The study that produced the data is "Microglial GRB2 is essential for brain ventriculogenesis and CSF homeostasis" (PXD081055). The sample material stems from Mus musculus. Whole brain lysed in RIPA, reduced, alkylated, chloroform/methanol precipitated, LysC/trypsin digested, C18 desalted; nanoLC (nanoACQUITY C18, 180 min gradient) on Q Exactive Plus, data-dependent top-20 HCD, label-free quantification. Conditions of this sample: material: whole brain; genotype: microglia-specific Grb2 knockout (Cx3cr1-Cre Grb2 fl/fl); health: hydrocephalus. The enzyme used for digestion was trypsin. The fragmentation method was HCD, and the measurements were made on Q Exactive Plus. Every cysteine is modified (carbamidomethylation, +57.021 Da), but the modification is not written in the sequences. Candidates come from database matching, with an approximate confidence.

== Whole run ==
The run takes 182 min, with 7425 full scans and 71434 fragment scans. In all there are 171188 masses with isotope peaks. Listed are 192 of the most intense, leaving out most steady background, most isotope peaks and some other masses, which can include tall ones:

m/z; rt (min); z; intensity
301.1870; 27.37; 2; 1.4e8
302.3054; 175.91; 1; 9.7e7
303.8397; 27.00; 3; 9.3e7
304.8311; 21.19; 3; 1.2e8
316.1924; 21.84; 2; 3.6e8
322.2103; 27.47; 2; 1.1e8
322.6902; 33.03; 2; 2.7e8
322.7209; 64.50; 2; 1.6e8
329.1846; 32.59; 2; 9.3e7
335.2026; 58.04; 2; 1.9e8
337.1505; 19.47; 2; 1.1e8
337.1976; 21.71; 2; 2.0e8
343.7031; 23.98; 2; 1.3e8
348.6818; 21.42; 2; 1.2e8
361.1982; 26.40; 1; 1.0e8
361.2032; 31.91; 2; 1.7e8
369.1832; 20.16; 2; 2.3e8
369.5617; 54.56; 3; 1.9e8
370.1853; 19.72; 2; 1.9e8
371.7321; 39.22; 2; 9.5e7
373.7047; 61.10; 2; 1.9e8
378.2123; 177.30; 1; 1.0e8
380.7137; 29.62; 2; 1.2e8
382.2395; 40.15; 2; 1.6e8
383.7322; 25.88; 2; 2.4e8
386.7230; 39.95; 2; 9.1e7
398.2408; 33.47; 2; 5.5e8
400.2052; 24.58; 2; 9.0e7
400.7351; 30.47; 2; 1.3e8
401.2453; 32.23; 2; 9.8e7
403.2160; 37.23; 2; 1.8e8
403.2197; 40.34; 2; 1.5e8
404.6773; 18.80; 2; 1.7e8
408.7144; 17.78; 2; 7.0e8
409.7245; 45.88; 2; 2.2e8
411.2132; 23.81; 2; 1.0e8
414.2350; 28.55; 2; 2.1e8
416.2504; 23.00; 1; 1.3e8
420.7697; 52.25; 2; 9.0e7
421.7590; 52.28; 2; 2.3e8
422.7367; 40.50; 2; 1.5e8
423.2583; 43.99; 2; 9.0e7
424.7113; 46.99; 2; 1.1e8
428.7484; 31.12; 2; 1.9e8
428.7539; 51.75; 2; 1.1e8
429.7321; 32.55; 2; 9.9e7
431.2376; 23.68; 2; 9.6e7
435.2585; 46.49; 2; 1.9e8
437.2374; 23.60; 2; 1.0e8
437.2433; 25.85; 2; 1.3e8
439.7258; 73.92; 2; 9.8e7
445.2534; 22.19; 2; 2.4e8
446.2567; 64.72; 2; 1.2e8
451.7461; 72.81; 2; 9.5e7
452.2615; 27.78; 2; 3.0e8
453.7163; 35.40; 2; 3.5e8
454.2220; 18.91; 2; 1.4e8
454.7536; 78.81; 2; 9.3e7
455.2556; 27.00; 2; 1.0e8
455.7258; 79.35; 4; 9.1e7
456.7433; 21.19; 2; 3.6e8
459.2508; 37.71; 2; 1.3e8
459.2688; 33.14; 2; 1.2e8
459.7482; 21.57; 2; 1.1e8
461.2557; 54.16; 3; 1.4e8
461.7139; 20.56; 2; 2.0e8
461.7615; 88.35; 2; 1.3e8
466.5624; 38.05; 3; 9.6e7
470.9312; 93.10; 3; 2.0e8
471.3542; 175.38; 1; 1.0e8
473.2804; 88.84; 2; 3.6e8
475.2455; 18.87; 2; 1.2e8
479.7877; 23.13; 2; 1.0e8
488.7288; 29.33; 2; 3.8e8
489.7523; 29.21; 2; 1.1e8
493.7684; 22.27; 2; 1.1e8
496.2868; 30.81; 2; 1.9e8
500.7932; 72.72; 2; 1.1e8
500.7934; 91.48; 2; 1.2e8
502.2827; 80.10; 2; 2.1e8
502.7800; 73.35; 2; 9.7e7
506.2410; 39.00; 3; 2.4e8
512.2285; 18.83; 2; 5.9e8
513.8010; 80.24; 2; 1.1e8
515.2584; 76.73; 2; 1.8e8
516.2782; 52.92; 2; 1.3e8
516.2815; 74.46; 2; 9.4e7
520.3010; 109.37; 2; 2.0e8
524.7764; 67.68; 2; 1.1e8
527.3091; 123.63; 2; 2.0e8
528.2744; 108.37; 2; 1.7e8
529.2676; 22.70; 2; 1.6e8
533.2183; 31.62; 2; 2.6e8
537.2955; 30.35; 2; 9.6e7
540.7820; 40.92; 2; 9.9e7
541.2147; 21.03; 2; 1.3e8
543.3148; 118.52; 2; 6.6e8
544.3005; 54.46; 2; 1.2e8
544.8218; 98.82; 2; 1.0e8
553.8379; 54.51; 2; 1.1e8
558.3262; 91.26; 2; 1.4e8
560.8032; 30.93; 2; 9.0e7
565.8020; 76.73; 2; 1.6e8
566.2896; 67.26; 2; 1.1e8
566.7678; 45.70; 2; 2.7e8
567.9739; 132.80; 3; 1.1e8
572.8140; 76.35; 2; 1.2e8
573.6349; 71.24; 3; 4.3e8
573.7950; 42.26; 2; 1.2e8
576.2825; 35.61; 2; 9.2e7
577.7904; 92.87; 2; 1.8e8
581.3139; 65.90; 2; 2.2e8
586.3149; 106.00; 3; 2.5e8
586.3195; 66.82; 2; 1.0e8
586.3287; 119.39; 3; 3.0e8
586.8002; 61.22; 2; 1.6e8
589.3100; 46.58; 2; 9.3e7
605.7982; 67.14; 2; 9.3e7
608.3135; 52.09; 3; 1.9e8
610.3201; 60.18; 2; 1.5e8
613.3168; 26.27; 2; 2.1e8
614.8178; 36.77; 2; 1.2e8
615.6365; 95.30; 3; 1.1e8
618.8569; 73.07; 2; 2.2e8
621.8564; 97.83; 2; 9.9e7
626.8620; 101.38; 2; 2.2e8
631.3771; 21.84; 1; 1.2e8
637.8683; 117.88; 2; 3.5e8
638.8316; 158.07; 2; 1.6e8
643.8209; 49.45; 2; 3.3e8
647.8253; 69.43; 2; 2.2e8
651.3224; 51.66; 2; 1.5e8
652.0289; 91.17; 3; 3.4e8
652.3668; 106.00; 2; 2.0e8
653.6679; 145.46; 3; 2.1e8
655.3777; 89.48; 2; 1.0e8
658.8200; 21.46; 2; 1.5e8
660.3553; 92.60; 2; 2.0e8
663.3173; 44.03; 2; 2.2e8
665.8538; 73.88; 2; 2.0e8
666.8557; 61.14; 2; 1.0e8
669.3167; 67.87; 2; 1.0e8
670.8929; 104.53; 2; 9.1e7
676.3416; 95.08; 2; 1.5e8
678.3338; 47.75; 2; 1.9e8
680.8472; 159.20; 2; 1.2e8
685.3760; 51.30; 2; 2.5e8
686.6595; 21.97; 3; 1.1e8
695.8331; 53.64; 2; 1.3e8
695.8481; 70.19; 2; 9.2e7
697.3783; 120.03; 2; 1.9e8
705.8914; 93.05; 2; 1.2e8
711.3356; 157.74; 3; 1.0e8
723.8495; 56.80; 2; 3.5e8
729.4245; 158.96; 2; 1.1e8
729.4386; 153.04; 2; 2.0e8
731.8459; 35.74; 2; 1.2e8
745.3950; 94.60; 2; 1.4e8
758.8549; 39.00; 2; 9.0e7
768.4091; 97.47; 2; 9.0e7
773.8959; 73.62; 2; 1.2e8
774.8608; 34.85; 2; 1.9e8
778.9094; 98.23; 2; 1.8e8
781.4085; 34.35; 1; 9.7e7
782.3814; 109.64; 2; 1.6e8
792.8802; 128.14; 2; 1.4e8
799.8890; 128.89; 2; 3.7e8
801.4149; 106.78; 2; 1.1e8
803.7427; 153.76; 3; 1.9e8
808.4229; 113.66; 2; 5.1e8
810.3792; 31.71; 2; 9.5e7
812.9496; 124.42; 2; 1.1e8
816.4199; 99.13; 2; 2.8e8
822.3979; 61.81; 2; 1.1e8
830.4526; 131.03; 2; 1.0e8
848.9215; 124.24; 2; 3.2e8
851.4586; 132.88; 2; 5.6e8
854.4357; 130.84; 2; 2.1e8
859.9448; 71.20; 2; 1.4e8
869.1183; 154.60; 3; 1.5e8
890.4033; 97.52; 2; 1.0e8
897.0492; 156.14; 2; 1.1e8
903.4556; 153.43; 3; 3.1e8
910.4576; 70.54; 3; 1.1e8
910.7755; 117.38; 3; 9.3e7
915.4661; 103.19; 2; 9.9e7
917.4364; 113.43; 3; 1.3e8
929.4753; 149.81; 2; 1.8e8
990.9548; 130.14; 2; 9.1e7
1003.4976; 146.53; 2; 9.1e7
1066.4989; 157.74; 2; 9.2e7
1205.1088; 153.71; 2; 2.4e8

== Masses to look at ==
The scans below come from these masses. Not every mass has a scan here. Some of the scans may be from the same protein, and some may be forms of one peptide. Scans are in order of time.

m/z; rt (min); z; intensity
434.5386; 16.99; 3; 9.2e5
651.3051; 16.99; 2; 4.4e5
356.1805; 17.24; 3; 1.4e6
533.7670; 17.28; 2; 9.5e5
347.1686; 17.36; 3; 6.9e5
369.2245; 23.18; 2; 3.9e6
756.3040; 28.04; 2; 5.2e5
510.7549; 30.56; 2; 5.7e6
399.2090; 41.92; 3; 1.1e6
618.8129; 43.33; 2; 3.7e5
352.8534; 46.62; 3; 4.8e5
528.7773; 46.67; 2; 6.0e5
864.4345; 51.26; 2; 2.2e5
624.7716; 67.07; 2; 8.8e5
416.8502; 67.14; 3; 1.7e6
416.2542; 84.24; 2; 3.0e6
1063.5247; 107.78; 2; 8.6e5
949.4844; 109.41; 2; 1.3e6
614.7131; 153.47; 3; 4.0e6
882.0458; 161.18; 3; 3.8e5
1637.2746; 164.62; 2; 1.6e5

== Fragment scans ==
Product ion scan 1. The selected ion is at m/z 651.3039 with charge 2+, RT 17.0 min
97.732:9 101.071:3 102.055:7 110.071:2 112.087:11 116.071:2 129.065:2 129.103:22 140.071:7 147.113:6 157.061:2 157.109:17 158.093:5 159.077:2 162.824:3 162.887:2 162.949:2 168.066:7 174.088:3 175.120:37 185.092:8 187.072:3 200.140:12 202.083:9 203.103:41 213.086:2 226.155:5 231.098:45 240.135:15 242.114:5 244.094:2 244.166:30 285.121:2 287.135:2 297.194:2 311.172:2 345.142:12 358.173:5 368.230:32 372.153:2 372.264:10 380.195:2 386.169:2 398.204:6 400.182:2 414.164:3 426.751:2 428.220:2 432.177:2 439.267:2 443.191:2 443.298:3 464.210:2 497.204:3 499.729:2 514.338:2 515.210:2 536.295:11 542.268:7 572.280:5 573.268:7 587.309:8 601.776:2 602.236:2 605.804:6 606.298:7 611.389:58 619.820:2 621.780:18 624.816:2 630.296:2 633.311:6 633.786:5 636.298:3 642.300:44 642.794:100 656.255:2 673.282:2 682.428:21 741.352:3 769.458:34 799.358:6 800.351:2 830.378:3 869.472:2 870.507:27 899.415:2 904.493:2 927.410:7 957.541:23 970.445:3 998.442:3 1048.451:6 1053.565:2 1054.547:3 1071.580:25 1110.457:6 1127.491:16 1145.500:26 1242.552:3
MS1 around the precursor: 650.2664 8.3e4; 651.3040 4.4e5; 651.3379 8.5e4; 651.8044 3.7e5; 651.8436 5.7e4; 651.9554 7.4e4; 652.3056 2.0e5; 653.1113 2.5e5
Potential peptides:
1. RPSSGGPCQAER (near certain)
From: Neurexin-2 (Nrxn2, E9Q7X7)
Peak labels: 101.07 = imm(Q), 102.06 = imm(E), 112.09 = imm(R-NH3), 157.11 = y1-H2O, 158.09 = y1-NH3, 175.12 = y1, 202.08 = internal SGG, 287.14 = y2-NH3, 358.17 = y3-NH3, 386.17 = internal PSSGG, 400.18 = b8++, 428.22 = b4, 464.21 = b9++, 499.73 = b10++, 542.27 = b6, 642.30 = parent-H2O++, 642.79 = parent-NH3++, 799.36 = b8, 899.42 = a9, 927.41 = b9, 998.44 = b10, 1048.45 = y10, 1110.46 = b11-NH3, 1127.49 = b11, 1145.50 = y11
Probably mixed in: TENSTSAPAAKPK, 2+, precursor 651.34. Ions: 147.11 = y1, 231.10 = b2, 244.17 = y2, 345.14 = b3, 372.26 = y3, 443.30 = y4, 514.34 = y5, 611.39 = y6, 682.43 = y7, 769.46 = y8, 870.51 = y9, 957.54 = y10, 1071.58 = y11

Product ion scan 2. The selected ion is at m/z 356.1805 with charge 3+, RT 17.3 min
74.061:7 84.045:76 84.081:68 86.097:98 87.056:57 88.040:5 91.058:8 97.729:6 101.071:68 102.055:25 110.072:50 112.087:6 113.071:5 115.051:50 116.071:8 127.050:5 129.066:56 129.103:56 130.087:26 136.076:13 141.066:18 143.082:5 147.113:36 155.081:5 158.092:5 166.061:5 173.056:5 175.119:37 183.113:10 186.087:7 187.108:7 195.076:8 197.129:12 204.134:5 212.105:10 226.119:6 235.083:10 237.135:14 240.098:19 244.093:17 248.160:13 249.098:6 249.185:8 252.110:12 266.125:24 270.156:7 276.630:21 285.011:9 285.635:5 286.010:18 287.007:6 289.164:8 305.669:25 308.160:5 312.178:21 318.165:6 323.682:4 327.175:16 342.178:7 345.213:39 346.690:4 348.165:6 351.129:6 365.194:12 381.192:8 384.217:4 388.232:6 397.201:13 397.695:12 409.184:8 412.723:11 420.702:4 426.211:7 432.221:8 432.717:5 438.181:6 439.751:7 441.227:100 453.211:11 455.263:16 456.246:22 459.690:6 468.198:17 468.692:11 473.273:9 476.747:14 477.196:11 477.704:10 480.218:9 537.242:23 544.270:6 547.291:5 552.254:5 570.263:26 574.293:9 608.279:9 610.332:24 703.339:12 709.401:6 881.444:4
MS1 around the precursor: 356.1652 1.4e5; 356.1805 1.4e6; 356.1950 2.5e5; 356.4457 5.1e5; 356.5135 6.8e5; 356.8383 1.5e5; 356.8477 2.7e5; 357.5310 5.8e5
Potential peptides:
1. GGAGDVHQPTK (near certain)
From: Neurexin-2 (Nrxn2, E9Q7X7)
Peak labels: 74.06 = y1++, 84.05 = imm(Q-NH3), 84.08 = imm(K-NH3), 87.06 = a2, 88.04 = imm(D), 101.07 = imm(Q), 110.07 = imm(H), 115.05 = b2, 116.07 = y2-NH3++, 129.10 = y1-H2O, 130.09 = y1-NH3, 147.11 = y1, 158.09 = a3, 186.09 = b3, 244.09 = internal AGD, 248.16 = y2, 305.67 = y5++, 318.17 = y9+++, 345.21 = y3, 346.69 = y6-NH3++, 409.18 = internal GDVH, 432.22 = y8-H2O++, 432.72 = y8-NH3++, 441.23 = y8++, 455.26 = y4-H2O, 456.25 = y4-NH3, 473.27 = y4, 476.75 = y9++, 480.22 = internal DVHQ, 610.33 = y5, 709.40 = y6, 881.44 = y8
Probably mixed in: INHEGEVNR, 3+, precursor 356.51. Ions: 175.12 = y1, 289.16 = y2, 365.19 = b3, 388.23 = y3, 574.29 = y5, 703.34 = y6

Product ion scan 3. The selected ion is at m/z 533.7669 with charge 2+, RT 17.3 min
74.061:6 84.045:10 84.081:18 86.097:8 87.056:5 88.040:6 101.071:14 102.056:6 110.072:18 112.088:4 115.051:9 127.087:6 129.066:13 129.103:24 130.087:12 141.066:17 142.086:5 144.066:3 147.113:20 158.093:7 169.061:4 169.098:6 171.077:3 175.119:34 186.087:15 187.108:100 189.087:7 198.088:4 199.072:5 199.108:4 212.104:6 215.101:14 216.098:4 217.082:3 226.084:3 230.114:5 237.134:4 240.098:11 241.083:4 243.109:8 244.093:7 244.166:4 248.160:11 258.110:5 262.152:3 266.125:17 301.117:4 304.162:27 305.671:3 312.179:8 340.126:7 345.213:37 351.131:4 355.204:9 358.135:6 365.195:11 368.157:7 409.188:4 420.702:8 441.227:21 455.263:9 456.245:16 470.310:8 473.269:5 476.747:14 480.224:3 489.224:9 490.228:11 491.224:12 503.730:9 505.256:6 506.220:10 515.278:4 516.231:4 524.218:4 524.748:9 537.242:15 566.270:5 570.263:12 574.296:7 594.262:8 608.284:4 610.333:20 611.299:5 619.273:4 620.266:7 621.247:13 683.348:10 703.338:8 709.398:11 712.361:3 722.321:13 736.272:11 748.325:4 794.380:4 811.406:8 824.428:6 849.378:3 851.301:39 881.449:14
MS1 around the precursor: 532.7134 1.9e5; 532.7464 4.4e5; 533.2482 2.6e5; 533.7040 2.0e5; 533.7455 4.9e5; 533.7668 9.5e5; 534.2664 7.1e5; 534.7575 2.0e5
The same neutral mass as scan 2, at another charge and at about the same time. Recurring here: that scan's y3, y4, y5, y5++, y6, y8, y8++ and y9++.
Potential peptides:
1. GGAGDVHQPTK (near certain)
From: Neurexin-2 (Nrxn2, E9Q7X7)
Peak labels: 74.06 = imm(T), 84.05 = imm(Q-NH3), 84.08 = imm(K-NH3), 87.06 = a2, 88.04 = imm(D), 101.07 = imm(Q), 110.07 = imm(H), 115.05 = b2, 129.10 = y1-H2O, 130.09 = y1-NH3, 147.11 = y1, 158.09 = a3, 186.09 = b3, 243.11 = b4, 244.09 = internal AGD, 248.16 = y2, 305.67 = y5++, 340.13 = b5-H2O, 345.21 = y3, 355.20 = y6++, 358.14 = b5, 365.20 = internal VHQ, 441.23 = y8++, 455.26 = y4-H2O, 456.25 = y4-NH3, 473.27 = y4, 476.75 = y9++, 480.22 = internal DVHQ, 505.26 = y10++, 566.27 = a7, 594.26 = b7, 610.33 = y5, 709.40 = y6, 722.32 = b8, 824.43 = y7, 881.45 = y8

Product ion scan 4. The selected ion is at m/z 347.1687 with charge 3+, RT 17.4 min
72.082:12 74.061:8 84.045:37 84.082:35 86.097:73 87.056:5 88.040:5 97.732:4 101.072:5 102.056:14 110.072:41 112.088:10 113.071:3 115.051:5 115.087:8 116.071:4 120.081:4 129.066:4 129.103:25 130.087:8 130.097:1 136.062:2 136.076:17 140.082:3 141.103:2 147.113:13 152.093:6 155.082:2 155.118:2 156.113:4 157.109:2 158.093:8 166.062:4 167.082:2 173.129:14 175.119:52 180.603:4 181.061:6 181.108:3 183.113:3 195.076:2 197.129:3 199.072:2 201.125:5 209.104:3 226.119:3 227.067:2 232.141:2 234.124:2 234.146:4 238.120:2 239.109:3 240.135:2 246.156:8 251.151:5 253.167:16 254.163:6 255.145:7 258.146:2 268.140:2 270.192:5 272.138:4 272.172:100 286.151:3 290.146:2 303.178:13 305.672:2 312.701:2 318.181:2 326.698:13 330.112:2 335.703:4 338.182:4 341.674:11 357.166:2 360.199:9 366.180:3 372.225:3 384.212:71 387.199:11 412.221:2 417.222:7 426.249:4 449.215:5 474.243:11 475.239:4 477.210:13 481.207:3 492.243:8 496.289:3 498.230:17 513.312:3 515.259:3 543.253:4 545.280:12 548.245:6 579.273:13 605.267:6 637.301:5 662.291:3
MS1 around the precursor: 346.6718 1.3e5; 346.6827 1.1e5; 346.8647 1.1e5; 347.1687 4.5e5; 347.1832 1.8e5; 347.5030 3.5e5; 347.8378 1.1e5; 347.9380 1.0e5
Potential peptides:
1. EDIHAGGGGAR (near certain)
From: Heterogeneous nuclear ribonucleoprotein A0 (Hnrnpa0, Q9CX86)
Peak labels: 84.05 = imm(E-H2O), 86.10 = imm(L/I), 88.04 = imm(D), 102.06 = a1, 110.07 = imm(H), 112.09 = imm(R-NH3), 152.09 = y3++, 157.11 = y1-H2O, 158.09 = y1-NH3, 175.12 = y1, 180.60 = y4++, 227.07 = b2-H2O, 239.11 = b4-H2O++, 246.16 = y2, 286.15 = y3-NH3, 303.18 = y3, 341.67 = y8++, 360.20 = y4, 366.18 = internal DIH, 417.22 = y5, 474.24 = y6, 477.21 = b4-H2O, 545.28 = y7, 548.25 = b5-H2O, 605.27 = b6-H2O, 662.29 = b7-H2O

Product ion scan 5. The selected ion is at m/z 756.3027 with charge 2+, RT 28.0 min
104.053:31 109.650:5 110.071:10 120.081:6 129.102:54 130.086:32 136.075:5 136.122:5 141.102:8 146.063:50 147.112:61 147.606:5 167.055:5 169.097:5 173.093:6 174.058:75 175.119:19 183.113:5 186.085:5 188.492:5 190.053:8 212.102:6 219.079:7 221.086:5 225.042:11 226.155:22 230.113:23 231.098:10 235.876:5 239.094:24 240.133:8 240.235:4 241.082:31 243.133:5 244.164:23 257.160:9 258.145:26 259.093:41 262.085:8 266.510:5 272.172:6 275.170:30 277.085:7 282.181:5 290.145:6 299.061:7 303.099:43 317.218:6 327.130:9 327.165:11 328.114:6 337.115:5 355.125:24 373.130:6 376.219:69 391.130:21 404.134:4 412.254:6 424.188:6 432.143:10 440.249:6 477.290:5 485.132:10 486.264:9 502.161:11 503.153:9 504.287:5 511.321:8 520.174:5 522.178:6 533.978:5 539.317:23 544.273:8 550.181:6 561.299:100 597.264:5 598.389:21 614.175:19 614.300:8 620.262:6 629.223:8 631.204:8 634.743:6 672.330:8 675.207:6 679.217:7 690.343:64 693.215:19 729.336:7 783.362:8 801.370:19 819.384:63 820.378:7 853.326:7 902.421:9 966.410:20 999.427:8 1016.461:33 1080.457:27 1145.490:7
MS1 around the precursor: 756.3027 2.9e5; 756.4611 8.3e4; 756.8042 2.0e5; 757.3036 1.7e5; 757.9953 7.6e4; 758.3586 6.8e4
Potential peptides:
1. (+42.01)-MEENM(+15.99)EEGQTQK (near certain)
From: Neuronal membrane glycoprotein M6-a (Gpm6a, P35802)
Peak labels: 104.05 = imm(M), 129.10 = y1-H2O, 130.09 = y1-NH3, 146.06 = a1, 147.11 = y1, 174.06 = b1, 186.09 = internal GQ, 212.10 = internal QT-H2O, 230.11 = internal QT, 231.10 = internal EE-CO, 241.08 = internal EE-H2O, 257.16 = y2-H2O, 258.15 = y2-NH3, 259.09 = internal EE, 262.09 = internal NM(+15.99), 275.17 = y2, 277.09 = internal M(+15.99)E, 303.10 = b2, 376.22 = y3, 391.13 = internal ENM(+15.99), 432.14 = b3, 486.26 = y4-H2O, 504.29 = y4, 520.17 = internal EENM(+15.99), 544.27 = y5-NH3, 561.30 = y5, 629.22 = b5-CH4SO, 672.33 = y6-H2O, 675.21 = b5-H2O, 690.34 = y6, 693.22 = b5, 801.37 = y7-H2O, 819.38 = y7, 902.42 = y8-CH4SO, 966.41 = y8, 1016.46 = y9-CH4SO, 1080.46 = y9

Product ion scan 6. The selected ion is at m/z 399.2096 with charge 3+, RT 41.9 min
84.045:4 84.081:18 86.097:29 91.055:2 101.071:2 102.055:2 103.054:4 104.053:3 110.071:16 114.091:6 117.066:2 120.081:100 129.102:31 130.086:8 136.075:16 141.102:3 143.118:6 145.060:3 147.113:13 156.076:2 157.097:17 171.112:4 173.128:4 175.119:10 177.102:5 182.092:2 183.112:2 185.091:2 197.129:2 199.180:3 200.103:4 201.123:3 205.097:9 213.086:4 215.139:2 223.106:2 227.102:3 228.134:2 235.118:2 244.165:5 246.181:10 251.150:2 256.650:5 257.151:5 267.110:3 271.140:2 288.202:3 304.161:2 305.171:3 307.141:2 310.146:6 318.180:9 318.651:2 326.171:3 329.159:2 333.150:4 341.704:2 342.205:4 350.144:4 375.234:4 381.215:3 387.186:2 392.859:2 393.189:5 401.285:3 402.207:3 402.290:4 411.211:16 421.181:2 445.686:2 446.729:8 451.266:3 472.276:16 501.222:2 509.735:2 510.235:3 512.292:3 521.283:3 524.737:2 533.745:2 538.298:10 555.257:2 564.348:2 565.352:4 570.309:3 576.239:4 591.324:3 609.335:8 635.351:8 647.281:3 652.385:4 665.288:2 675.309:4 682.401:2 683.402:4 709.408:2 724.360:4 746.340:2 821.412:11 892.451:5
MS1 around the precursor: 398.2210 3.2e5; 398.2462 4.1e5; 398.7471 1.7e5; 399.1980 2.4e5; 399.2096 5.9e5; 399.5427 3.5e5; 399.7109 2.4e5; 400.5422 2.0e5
Potential peptides:
1. FGVAPDHPEVK (near certain)
From: NADPH:adrenodoxin oxidoreductase, mitochondrial (Fdxr, Q61578)
Peak labels: 84.05 = imm(E-H2O), 84.08 = imm(K-NH3), 102.06 = imm(E), 110.07 = imm(H), 120.08 = imm(F), 129.10 = y1-H2O, 130.09 = y1-NH3, 147.11 = y1, 177.10 = a2, 205.10 = b2, 228.13 = internal GVA, 246.18 = y2, 305.17 = y5++, 326.17 = internal PEV, 350.14 = internal PDH, 402.21 = y7-H2O++, 411.21 = y7++, 421.18 = internal APDH, 446.73 = y8++, 472.28 = y4, 576.24 = internal PDHPE, 591.32 = y5-H2O, 609.34 = y5, 675.31 = internal PDHPEV, 724.36 = y6, 821.41 = y7, 892.45 = y8

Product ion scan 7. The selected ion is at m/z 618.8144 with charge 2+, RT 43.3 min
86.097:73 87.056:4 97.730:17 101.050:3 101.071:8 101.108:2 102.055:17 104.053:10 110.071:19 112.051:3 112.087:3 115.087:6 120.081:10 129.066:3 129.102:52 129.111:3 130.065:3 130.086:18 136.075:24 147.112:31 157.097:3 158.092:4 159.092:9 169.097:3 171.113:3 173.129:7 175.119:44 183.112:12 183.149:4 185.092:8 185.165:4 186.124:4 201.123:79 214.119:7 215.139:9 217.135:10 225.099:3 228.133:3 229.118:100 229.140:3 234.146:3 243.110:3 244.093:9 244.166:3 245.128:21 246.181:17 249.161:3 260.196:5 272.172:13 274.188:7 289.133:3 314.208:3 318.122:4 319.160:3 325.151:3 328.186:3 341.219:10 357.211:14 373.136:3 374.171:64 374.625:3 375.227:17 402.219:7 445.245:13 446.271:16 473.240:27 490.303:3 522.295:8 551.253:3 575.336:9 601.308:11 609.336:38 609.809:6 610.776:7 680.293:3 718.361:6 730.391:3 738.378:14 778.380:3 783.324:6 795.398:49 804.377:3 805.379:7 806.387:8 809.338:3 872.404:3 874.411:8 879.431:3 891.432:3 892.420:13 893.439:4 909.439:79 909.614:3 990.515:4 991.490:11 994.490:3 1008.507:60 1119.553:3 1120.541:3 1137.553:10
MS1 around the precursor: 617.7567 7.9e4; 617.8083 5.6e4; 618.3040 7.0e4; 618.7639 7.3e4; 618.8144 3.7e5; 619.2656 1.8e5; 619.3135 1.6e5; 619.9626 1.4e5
Potential peptides:
1. VEVNGEYATVR (near certain)
From: Tubulin-specific chaperone E (Tbce, Q8CIV8)
Peak labels: 87.06 = imm(N), 102.06 = imm(E), 112.09 = imm(R-NH3), 136.08 = imm(Y), 158.09 = y1-NH3, 175.12 = y1, 186.12 = internal VN-CO, 201.12 = a2, 214.12 = internal VN, 229.12 = b2, 274.19 = y2, 328.19 = b3, 446.27 = y4, 609.34 = y5, 609.81 = parent-H2O++, 738.38 = y6, 778.38 = y7-NH3, 795.40 = y7, 891.43 = y8-H2O, 892.42 = y8-NH3, 909.44 = y8, 991.49 = y9-NH3, 1008.51 = y9, 1119.55 = y10-H2O, 1137.55 = y10

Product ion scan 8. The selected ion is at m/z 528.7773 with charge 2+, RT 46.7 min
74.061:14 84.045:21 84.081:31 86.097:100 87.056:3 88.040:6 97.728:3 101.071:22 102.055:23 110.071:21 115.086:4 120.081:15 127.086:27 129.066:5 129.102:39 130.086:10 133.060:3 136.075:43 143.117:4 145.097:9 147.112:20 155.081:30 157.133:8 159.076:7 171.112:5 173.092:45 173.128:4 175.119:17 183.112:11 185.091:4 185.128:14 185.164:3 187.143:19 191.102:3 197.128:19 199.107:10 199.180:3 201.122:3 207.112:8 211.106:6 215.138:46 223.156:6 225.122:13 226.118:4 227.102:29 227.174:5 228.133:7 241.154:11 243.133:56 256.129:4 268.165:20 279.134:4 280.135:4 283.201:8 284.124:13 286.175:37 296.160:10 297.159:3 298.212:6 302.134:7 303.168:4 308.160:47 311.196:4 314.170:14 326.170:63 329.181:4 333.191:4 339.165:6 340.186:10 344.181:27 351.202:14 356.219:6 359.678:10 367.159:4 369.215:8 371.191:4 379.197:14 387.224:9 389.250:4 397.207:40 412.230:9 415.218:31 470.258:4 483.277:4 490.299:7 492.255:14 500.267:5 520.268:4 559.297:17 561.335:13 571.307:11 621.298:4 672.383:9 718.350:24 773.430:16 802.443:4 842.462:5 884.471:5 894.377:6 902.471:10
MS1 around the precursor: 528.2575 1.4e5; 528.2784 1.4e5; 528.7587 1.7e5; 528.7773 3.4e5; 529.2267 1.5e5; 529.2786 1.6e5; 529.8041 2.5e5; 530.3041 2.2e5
Potential peptides:
1. GPETLFAGHK (near certain)
From: Neurexin-2 (Nrxn2, E9Q7X7)
Peak labels: 74.06 = imm(T), 84.05 = imm(E-H2O), 84.08 = imm(K-NH3), 86.10 = imm(L/I), 102.06 = imm(E), 110.07 = imm(H), 120.08 = imm(F), 127.09 = a2, 129.10 = y1-H2O, 130.09 = y1-NH3, 147.11 = y1, 155.08 = b2, 256.13 = a3, 284.12 = b3, 326.17 = internal ETL-H2O, 344.18 = internal ETL, 367.16 = b4-H2O, 412.23 = y4, 500.27 = y9++, 520.27 = parent-NH3++, 559.30 = y5, 672.38 = y6, 773.43 = y7, 902.47 = y8

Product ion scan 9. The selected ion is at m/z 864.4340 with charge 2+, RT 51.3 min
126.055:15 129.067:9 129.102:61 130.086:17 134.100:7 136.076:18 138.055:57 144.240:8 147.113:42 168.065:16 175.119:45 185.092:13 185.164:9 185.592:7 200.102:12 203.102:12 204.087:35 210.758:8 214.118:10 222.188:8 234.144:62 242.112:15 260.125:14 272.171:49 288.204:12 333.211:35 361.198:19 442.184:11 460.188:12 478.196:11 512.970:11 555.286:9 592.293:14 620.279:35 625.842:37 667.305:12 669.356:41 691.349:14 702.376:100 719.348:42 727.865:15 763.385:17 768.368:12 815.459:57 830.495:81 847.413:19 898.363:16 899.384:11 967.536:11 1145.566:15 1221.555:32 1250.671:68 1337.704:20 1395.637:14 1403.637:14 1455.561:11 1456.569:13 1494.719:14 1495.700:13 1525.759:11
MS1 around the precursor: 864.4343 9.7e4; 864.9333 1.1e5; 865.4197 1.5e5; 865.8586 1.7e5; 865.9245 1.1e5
Potential peptides:
1. TTGMSPEGHPTSLVVSK (near certain)
From: Protein FAM234B (Fam234b, Q8BYI8)
Peak labels: 129.10 = y1-H2O, 130.09 = y1-NH3, 147.11 = y1, 185.09 = b2-H2O, 203.10 = b2, 234.14 = y2, 242.11 = b3-H2O, 260.13 = b3, 333.21 = y3, 460.19 = b5-H2O, 478.20 = b5, 625.84 = y12++, 669.36 = y13++, 763.39 = y15++, 830.50 = y8, 898.36 = b9, 1250.67 = y12, 1337.70 = y13, 1494.72 = b15, 1525.76 = y15

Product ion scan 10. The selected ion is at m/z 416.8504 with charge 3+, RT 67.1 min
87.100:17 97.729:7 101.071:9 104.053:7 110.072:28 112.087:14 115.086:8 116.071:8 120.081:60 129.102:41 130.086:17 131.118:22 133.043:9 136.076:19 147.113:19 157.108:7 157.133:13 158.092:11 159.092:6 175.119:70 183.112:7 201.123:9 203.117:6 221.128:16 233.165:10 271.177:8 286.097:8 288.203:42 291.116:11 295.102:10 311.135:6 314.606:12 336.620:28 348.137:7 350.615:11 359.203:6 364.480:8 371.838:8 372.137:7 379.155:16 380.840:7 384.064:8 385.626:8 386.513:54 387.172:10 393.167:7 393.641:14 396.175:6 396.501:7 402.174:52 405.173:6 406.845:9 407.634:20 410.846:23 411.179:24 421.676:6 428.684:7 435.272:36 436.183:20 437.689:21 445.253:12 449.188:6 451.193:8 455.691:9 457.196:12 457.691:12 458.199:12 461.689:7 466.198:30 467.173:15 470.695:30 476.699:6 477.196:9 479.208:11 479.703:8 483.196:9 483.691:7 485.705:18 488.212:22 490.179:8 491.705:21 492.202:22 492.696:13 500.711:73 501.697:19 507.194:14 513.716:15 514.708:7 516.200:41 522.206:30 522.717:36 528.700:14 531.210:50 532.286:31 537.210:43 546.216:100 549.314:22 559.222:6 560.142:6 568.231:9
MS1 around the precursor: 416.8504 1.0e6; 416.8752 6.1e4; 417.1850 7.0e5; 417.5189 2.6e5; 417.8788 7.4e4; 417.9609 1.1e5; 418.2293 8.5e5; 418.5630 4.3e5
Potential peptides:
1. ICTASENFLR with a calcium ion in place of two protons (+37.947 Da); the site is not settled (very likely)
From: Neuronal membrane glycoprotein M6-a (Gpm6a, P35802)
Peak labels: 112.09 = imm(R-NH3), 120.08 = imm(F), 133.04 = imm(C(cam)), 157.11 = y1-H2O, 158.09 = y1-NH3, 175.12 = y1, 271.18 = y2-NH3, 288.20 = y2, 379.16 = y9+++, 393.17 = y6-H2O++, 402.17 = y6++, 410.85 = parent-H2O+++, 411.18 = parent-NH3+++, 428.68 = y7-H2O++, 435.27 = y3, 437.69 = y7++, 479.21 = y8-H2O++, 479.70 = y8-NH3++, 488.21 = y8++, 532.29 = y4-NH3, 549.31 = y4, 559.22 = y9-H2O++, 568.23 = y9++

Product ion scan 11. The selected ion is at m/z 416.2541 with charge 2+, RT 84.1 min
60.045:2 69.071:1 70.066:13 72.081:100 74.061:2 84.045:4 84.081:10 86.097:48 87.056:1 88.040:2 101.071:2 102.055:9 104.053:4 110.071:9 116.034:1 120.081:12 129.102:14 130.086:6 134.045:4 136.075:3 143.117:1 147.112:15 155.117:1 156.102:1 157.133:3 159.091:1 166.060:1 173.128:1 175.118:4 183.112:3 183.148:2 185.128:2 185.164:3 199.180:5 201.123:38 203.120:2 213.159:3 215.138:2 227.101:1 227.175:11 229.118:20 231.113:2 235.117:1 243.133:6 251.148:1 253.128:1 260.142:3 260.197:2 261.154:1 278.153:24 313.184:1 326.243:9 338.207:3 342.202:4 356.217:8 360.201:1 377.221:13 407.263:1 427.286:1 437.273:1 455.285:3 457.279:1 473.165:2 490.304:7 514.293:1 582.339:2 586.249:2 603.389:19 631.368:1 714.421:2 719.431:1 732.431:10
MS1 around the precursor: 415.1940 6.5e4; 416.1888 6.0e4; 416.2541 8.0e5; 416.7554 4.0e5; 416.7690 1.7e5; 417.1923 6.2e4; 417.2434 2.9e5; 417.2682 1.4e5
Potential peptides:
1. VELLVMK (near certain)
From: 26S proteasome non-ATPase regulatory subunit 13 (Psmd13, Q9WVJ2)
Peak labels: 72.08 = imm(V), 84.05 = imm(E-H2O), 84.08 = imm(K-NH3), 86.10 = imm(L/I), 102.06 = imm(E), 104.05 = imm(M), 129.10 = y1-H2O, 130.09 = y1-NH3, 147.11 = y1, 185.16 = internal LV-CO, 199.18 = internal LL-CO, 201.12 = a2, 213.16 = internal LV, 215.14 = internal EL-CO, 227.18 = internal LL, 229.12 = b2, 243.13 = internal EL, 260.14 = y2-H2O, 278.15 = y2, 326.24 = internal LLV, 338.21 = internal ELL-H2O, 342.20 = b3, 356.22 = internal ELL, 377.22 = y3, 437.27 = b4-H2O, 455.29 = b4, 490.30 = y4, 603.39 = y5, 714.42 = y6-H2O, 732.43 = y6

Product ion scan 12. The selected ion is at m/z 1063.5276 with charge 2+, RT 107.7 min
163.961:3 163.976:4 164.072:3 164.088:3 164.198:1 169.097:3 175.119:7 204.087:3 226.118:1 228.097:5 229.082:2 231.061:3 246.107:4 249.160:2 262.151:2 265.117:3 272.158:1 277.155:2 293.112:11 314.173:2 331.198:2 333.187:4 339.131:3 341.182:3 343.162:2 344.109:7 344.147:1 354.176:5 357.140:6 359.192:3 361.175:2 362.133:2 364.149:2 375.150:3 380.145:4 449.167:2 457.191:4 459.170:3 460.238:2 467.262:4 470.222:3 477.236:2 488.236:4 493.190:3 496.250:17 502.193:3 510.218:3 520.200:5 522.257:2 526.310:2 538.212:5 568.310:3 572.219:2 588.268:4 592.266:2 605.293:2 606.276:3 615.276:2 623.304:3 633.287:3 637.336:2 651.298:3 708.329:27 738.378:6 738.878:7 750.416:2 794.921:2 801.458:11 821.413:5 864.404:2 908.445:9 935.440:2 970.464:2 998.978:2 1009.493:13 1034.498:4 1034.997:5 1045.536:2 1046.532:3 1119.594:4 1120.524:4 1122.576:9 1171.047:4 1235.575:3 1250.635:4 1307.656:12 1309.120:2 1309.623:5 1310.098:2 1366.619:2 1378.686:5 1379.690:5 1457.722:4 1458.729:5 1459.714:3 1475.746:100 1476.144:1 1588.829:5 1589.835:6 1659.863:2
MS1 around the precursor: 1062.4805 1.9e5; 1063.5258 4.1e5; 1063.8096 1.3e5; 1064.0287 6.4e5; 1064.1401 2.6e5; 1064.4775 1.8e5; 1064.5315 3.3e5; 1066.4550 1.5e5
Potential peptides:
1. YESSALPAGQLTSLPDYASR (near certain)
From: Heat shock protein 75 kDa, mitochondrial (Trap1, Q9CQN1)
Peak labels: 169.10 = internal PA, 175.12 = y1, 226.12 = internal PAG, 228.10 = internal SSA-H2O, 246.11 = internal SSA, 262.15 = y2, 265.12 = a2, 272.16 = internal SAL, 293.11 = b2, 333.19 = y3, 354.18 = internal PAGQ, 359.19 = internal SSAL, 362.13 = b3-H2O, 375.15 = internal ESSA, 380.15 = b3, 449.17 = b4-H2O, 467.26 = internal PAGQL, 496.25 = y4, 510.22 = a5, 520.20 = b5-H2O, 538.21 = b5, 568.31 = internal PAGQLT, 623.30 = a6, 633.29 = b6-H2O, 651.30 = b6, 708.33 = y6, 738.38 = y14++, 738.88 = y14++ 13C, 794.92 = y15++, 821.41 = y7, 908.45 = y8, 1009.49 = y9, 1122.58 = y10, 1250.64 = y11, 1307.66 = y12, 1378.69 = y13, 1379.69 = y13 13C, 1457.72 = y14-H2O, 1458.73 = y14-NH3, 1475.75 = y14, 1588.83 = y15, 1589.84 = y15 13C, 1659.86 = y16

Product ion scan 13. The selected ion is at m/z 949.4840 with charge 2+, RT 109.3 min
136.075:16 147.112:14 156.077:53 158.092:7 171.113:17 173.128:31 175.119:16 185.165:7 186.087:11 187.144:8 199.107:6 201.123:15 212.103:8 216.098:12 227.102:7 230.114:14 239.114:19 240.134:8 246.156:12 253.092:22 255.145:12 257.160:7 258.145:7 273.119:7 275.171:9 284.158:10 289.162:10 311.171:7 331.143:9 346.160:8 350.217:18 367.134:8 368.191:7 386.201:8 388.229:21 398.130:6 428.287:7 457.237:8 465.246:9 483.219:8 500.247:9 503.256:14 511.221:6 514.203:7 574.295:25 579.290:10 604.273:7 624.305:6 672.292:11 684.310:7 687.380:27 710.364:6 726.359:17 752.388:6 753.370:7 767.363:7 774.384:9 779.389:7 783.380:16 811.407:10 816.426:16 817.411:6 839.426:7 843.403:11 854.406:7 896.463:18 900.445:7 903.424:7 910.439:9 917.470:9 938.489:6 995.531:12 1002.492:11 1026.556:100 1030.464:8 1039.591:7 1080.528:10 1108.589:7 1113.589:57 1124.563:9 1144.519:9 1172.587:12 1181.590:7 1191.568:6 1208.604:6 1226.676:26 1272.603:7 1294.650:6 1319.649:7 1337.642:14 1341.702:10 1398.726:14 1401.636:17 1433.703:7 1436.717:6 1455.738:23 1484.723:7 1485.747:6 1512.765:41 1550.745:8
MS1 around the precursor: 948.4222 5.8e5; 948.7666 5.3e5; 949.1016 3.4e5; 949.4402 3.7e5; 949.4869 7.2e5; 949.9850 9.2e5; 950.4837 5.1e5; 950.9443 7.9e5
Potential peptides:
1. LGSQGGGDLSPLELADVNR (near certain)
From: Protein FAM234B (Fam234b, Q8BYI8)
Peak labels: 158.09 = y1-NH3, 171.11 = b2, 175.12 = y1, 240.13 = b3-H2O, 258.15 = b3, 273.12 = internal GSQ, 289.16 = y2, 368.19 = b4-H2O, 386.20 = b4, 388.23 = y3, 483.22 = b6-NH3, 500.25 = b6, 503.26 = y4, 574.30 = y5, 672.29 = b8, 687.38 = y6, 767.36 = b9-H2O, 816.43 = y7, 854.41 = b10-H2O, 1026.56 = y9, 1113.59 = y10, 1226.68 = y11, 1341.70 = y12, 1398.73 = y13, 1455.74 = y14, 1512.77 = y15

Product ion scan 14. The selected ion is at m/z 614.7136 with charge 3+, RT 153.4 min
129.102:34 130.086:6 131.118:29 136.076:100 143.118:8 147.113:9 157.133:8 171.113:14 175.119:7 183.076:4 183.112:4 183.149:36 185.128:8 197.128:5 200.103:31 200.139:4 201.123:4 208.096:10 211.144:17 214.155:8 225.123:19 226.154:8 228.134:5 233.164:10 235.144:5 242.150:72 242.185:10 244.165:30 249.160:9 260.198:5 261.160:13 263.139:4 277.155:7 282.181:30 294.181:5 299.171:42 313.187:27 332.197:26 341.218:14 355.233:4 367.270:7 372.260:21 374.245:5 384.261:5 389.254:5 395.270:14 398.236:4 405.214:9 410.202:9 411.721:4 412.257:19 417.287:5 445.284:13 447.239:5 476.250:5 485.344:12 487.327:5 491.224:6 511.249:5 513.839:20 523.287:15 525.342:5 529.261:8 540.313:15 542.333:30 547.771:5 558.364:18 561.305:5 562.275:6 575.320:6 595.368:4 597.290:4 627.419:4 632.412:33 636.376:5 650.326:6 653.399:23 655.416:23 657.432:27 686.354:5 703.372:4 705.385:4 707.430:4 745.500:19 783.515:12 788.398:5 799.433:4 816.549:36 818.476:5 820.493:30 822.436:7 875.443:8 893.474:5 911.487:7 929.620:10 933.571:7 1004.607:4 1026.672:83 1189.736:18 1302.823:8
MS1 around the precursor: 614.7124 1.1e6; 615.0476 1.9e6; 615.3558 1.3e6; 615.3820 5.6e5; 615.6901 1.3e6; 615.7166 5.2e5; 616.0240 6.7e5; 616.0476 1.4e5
Potential peptides:
1. LQVAQLYPIAIFIKPK (near certain)
From: Disks large homolog 2 (Dlg2, Q91XM9)
Peak labels: 129.10 = y1-H2O, 130.09 = y1-NH3, 136.08 = imm(Y), 143.12 = internal VA-CO, 147.11 = y1, 157.13 = internal IA-CO, 171.11 = internal VA, 183.15 = internal PI-CO, 185.13 = internal IA, 200.10 = internal AQ, 200.14 = internal QV-CO, 211.14 = internal PI, 214.16 = a2, 225.12 = b2-NH3, 226.15 = y2-H2O, 228.13 = internal QV, 233.16 = internal IF-CO, 242.15 = b2, 242.19 = internal IK, 244.17 = y2, 249.16 = internal LY-CO, 261.16 = internal IF, 277.16 = internal LY, 282.18 = internal PIA, 299.17 = internal QVA, 313.19 = internal AQL, 332.20 = internal AIF, 341.22 = b3, 355.23 = y3-NH3, 372.26 = y3, 374.25 = internal IFI, 384.26 = a4, 389.25 = internal FIK, 405.21 = internal QLY, 412.26 = b4, 445.28 = internal IAIF, 476.25 = internal AQLY, 485.34 = y4, 513.84 = y9++, 523.29 = b5-NH3, 540.31 = b5, 542.33 = internal PIAIF, 595.37 = y10++, 632.41 = y5, 636.38 = b6-NH3, 653.40 = b6, 655.42 = internal PIAIFI, 707.43 = y12-NH3++, 745.50 = y6, 799.43 = b7-NH3, 929.62 = y8, 1026.67 = y9, 1189.74 = y10, 1302.82 = y11

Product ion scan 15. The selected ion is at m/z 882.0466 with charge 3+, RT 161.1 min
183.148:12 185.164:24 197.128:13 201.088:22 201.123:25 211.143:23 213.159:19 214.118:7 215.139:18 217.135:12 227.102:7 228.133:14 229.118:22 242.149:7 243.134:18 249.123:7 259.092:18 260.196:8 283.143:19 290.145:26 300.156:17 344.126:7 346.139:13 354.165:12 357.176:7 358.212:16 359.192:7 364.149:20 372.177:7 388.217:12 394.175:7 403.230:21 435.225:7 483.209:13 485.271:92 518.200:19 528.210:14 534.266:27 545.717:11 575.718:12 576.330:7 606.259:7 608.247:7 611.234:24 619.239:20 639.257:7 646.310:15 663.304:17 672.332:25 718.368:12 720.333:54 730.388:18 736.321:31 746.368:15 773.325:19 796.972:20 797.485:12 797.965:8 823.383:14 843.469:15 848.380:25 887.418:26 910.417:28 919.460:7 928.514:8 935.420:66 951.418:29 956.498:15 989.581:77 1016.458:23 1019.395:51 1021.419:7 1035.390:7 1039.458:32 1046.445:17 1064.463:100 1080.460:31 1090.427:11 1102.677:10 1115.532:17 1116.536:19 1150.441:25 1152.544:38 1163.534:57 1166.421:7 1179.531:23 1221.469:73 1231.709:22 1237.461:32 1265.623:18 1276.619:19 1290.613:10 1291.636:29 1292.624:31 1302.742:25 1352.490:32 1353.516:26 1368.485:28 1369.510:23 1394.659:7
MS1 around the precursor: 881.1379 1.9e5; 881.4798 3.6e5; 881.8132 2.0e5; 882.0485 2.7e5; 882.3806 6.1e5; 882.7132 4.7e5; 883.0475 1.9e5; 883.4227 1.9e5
Potential peptides:
1. ELHDMFMDMAM(+15.99)LVESQGEMIDR (toss-up)
2. ELHDMFM(+15.99)DMAMLVESQGEMIDR (long shot)
3. ELHDMFMDM(+15.99)AMLVESQGEMIDR (long shot)
Localization is not certain.
From: Syntaxin-1A (Stx1a, O35526)
Peak labels (best match): 215.14 = a2, 243.13 = b2, 290.15 = y2, 403.23 = y3, 534.27 = y4, 575.72 = b9++, 608.25 = b5-H2O, 611.23 = b10++, 663.30 = y5, 720.33 = y6, 773.33 = b6, 848.38 = y7, 935.42 = y8, 1019.40 = b8, 1046.45 = y9-H2O, 1064.46 = y9, 1150.44 = b9, 1163.53 = y10, 1221.47 = b10, 1276.62 = y11, 1368.49 = b11

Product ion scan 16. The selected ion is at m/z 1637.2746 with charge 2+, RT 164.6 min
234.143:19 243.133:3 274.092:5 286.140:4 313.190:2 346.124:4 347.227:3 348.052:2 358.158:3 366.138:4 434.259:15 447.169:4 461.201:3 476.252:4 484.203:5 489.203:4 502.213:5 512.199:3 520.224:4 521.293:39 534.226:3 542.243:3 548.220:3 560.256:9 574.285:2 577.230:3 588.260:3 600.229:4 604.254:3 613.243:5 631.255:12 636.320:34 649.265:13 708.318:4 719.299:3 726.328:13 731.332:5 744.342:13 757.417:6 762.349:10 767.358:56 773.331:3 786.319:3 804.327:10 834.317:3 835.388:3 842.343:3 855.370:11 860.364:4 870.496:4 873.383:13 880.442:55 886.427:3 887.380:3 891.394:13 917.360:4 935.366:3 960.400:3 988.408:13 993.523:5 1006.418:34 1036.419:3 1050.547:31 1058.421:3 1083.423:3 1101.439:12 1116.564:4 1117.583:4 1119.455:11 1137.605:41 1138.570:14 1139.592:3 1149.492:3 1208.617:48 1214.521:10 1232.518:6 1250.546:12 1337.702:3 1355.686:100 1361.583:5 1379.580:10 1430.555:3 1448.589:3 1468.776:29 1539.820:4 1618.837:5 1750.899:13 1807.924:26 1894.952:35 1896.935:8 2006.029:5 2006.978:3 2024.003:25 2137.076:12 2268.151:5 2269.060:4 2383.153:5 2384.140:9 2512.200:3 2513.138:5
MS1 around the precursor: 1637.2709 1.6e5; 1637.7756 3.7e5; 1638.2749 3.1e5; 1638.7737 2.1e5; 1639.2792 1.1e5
Potential peptides:
1. TTTSEELEDMLESGNPAIFASGIIMDSSISK (near certain)
From: Syntaxin-1A (Stx1a, O35526)
Peak labels: 234.14 = y2, 243.13 = internal EL, 286.14 = b3-H2O, 346.12 = internal SEE, 347.23 = y3, 358.16 = internal LED, 434.26 = y4, 447.17 = internal TSEE, 489.20 = internal LEDM, 502.21 = b5-H2O, 520.22 = b5, 521.29 = y5, 631.26 = b6-H2O, 636.32 = y6, 649.27 = b6, 744.34 = b7-H2O, 762.35 = b7, 767.36 = y7, 873.38 = b8-H2O, 880.44 = y8, 891.39 = b8, 988.41 = b9-H2O, 993.52 = y9, 1006.42 = b9, 1050.55 = y10, 1119.46 = b10-H2O, 1208.62 = y12, 1250.55 = b11, 1355.69 = y13, 1361.58 = b12-H2O, 1379.58 = b12, 1468.78 = y14, 1539.82 = y15, 1618.84 = y16-H2O, 1750.90 = y17, 1807.92 = y18, 1894.95 = y19, 2006.98 = y20-NH3, 2024.00 = y20, 2137.08 = y21, 2383.15 = y23, 2384.14 = y23 13C, 2512.20 = y24

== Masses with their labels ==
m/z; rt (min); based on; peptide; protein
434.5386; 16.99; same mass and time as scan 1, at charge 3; RPSSGGPCQAER; Nrxn2
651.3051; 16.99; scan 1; RPSSGGPCQAER; Nrxn2
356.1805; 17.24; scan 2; GGAGDVHQPTK; Nrxn2
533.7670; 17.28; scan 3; GGAGDVHQPTK; Nrxn2
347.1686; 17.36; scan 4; EDIHAGGGGAR; Hnrnpa0
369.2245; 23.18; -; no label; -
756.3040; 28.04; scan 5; (+42.01)-MEENM(+15.99)EEGQTQK; Gpm6a
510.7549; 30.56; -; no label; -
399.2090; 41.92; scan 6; FGVAPDHPEVK; Fdxr
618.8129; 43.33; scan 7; VEVNGEYATVR; Tbce
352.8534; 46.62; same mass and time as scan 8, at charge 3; GPETLFAGHK; Nrxn2
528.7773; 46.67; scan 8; GPETLFAGHK; Nrxn2
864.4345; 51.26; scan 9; TTGMSPEGHPTSLVVSK; Fam234b
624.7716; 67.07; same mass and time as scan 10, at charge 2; ICTASENFLR and a calcium ion in place of two protons (+37.947 Da), position not fixed by the fragments; Gpm6a
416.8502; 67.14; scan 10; ICTASENFLR with a calcium ion in place of two protons (+37.947 Da); the site is not settled; Gpm6a
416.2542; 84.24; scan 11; VELLVMK; Psmd13
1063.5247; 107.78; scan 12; YESSALPAGQLTSLPDYASR; Trap1
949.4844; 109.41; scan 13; LGSQGGGDLSPLELADVNR; Fam234b
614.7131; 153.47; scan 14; LQVAQLYPIAIFIKPK; Dlg2
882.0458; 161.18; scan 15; ELHDMFMDMAM(+15.99)LVESQGEMIDR (site uncertain); Stx1a
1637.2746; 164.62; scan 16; TTTSEELEDMLESGNPAIFASGIIMDSSISK; Stx1a

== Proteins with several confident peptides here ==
- Scans 1, 2, 3 and 8: 3 peptides of Neurexin-2 (Nrxn2, E9Q7X7). These scans cover residues 273-283, 808-817 and 1470-1481 of its 1710 residues.
- Scans 5 and 10: 2 peptides of Neuronal membrane glycoprotein M6-a (Gpm6a, P35802). These scans cover residues 1-12 and 191-200 of its 278 residues.
- Scans 9 and 13: 2 peptides of Protein FAM234B (Fam234b, Q8BYI8). These scans cover residues 141-159 and 565-581 of its 624 residues.
- Scans 15 and 16: 2 peptides of Syntaxin-1A (Stx1a, O35526). These scans cover residues 159-189 and 211-232 of its 288 residues.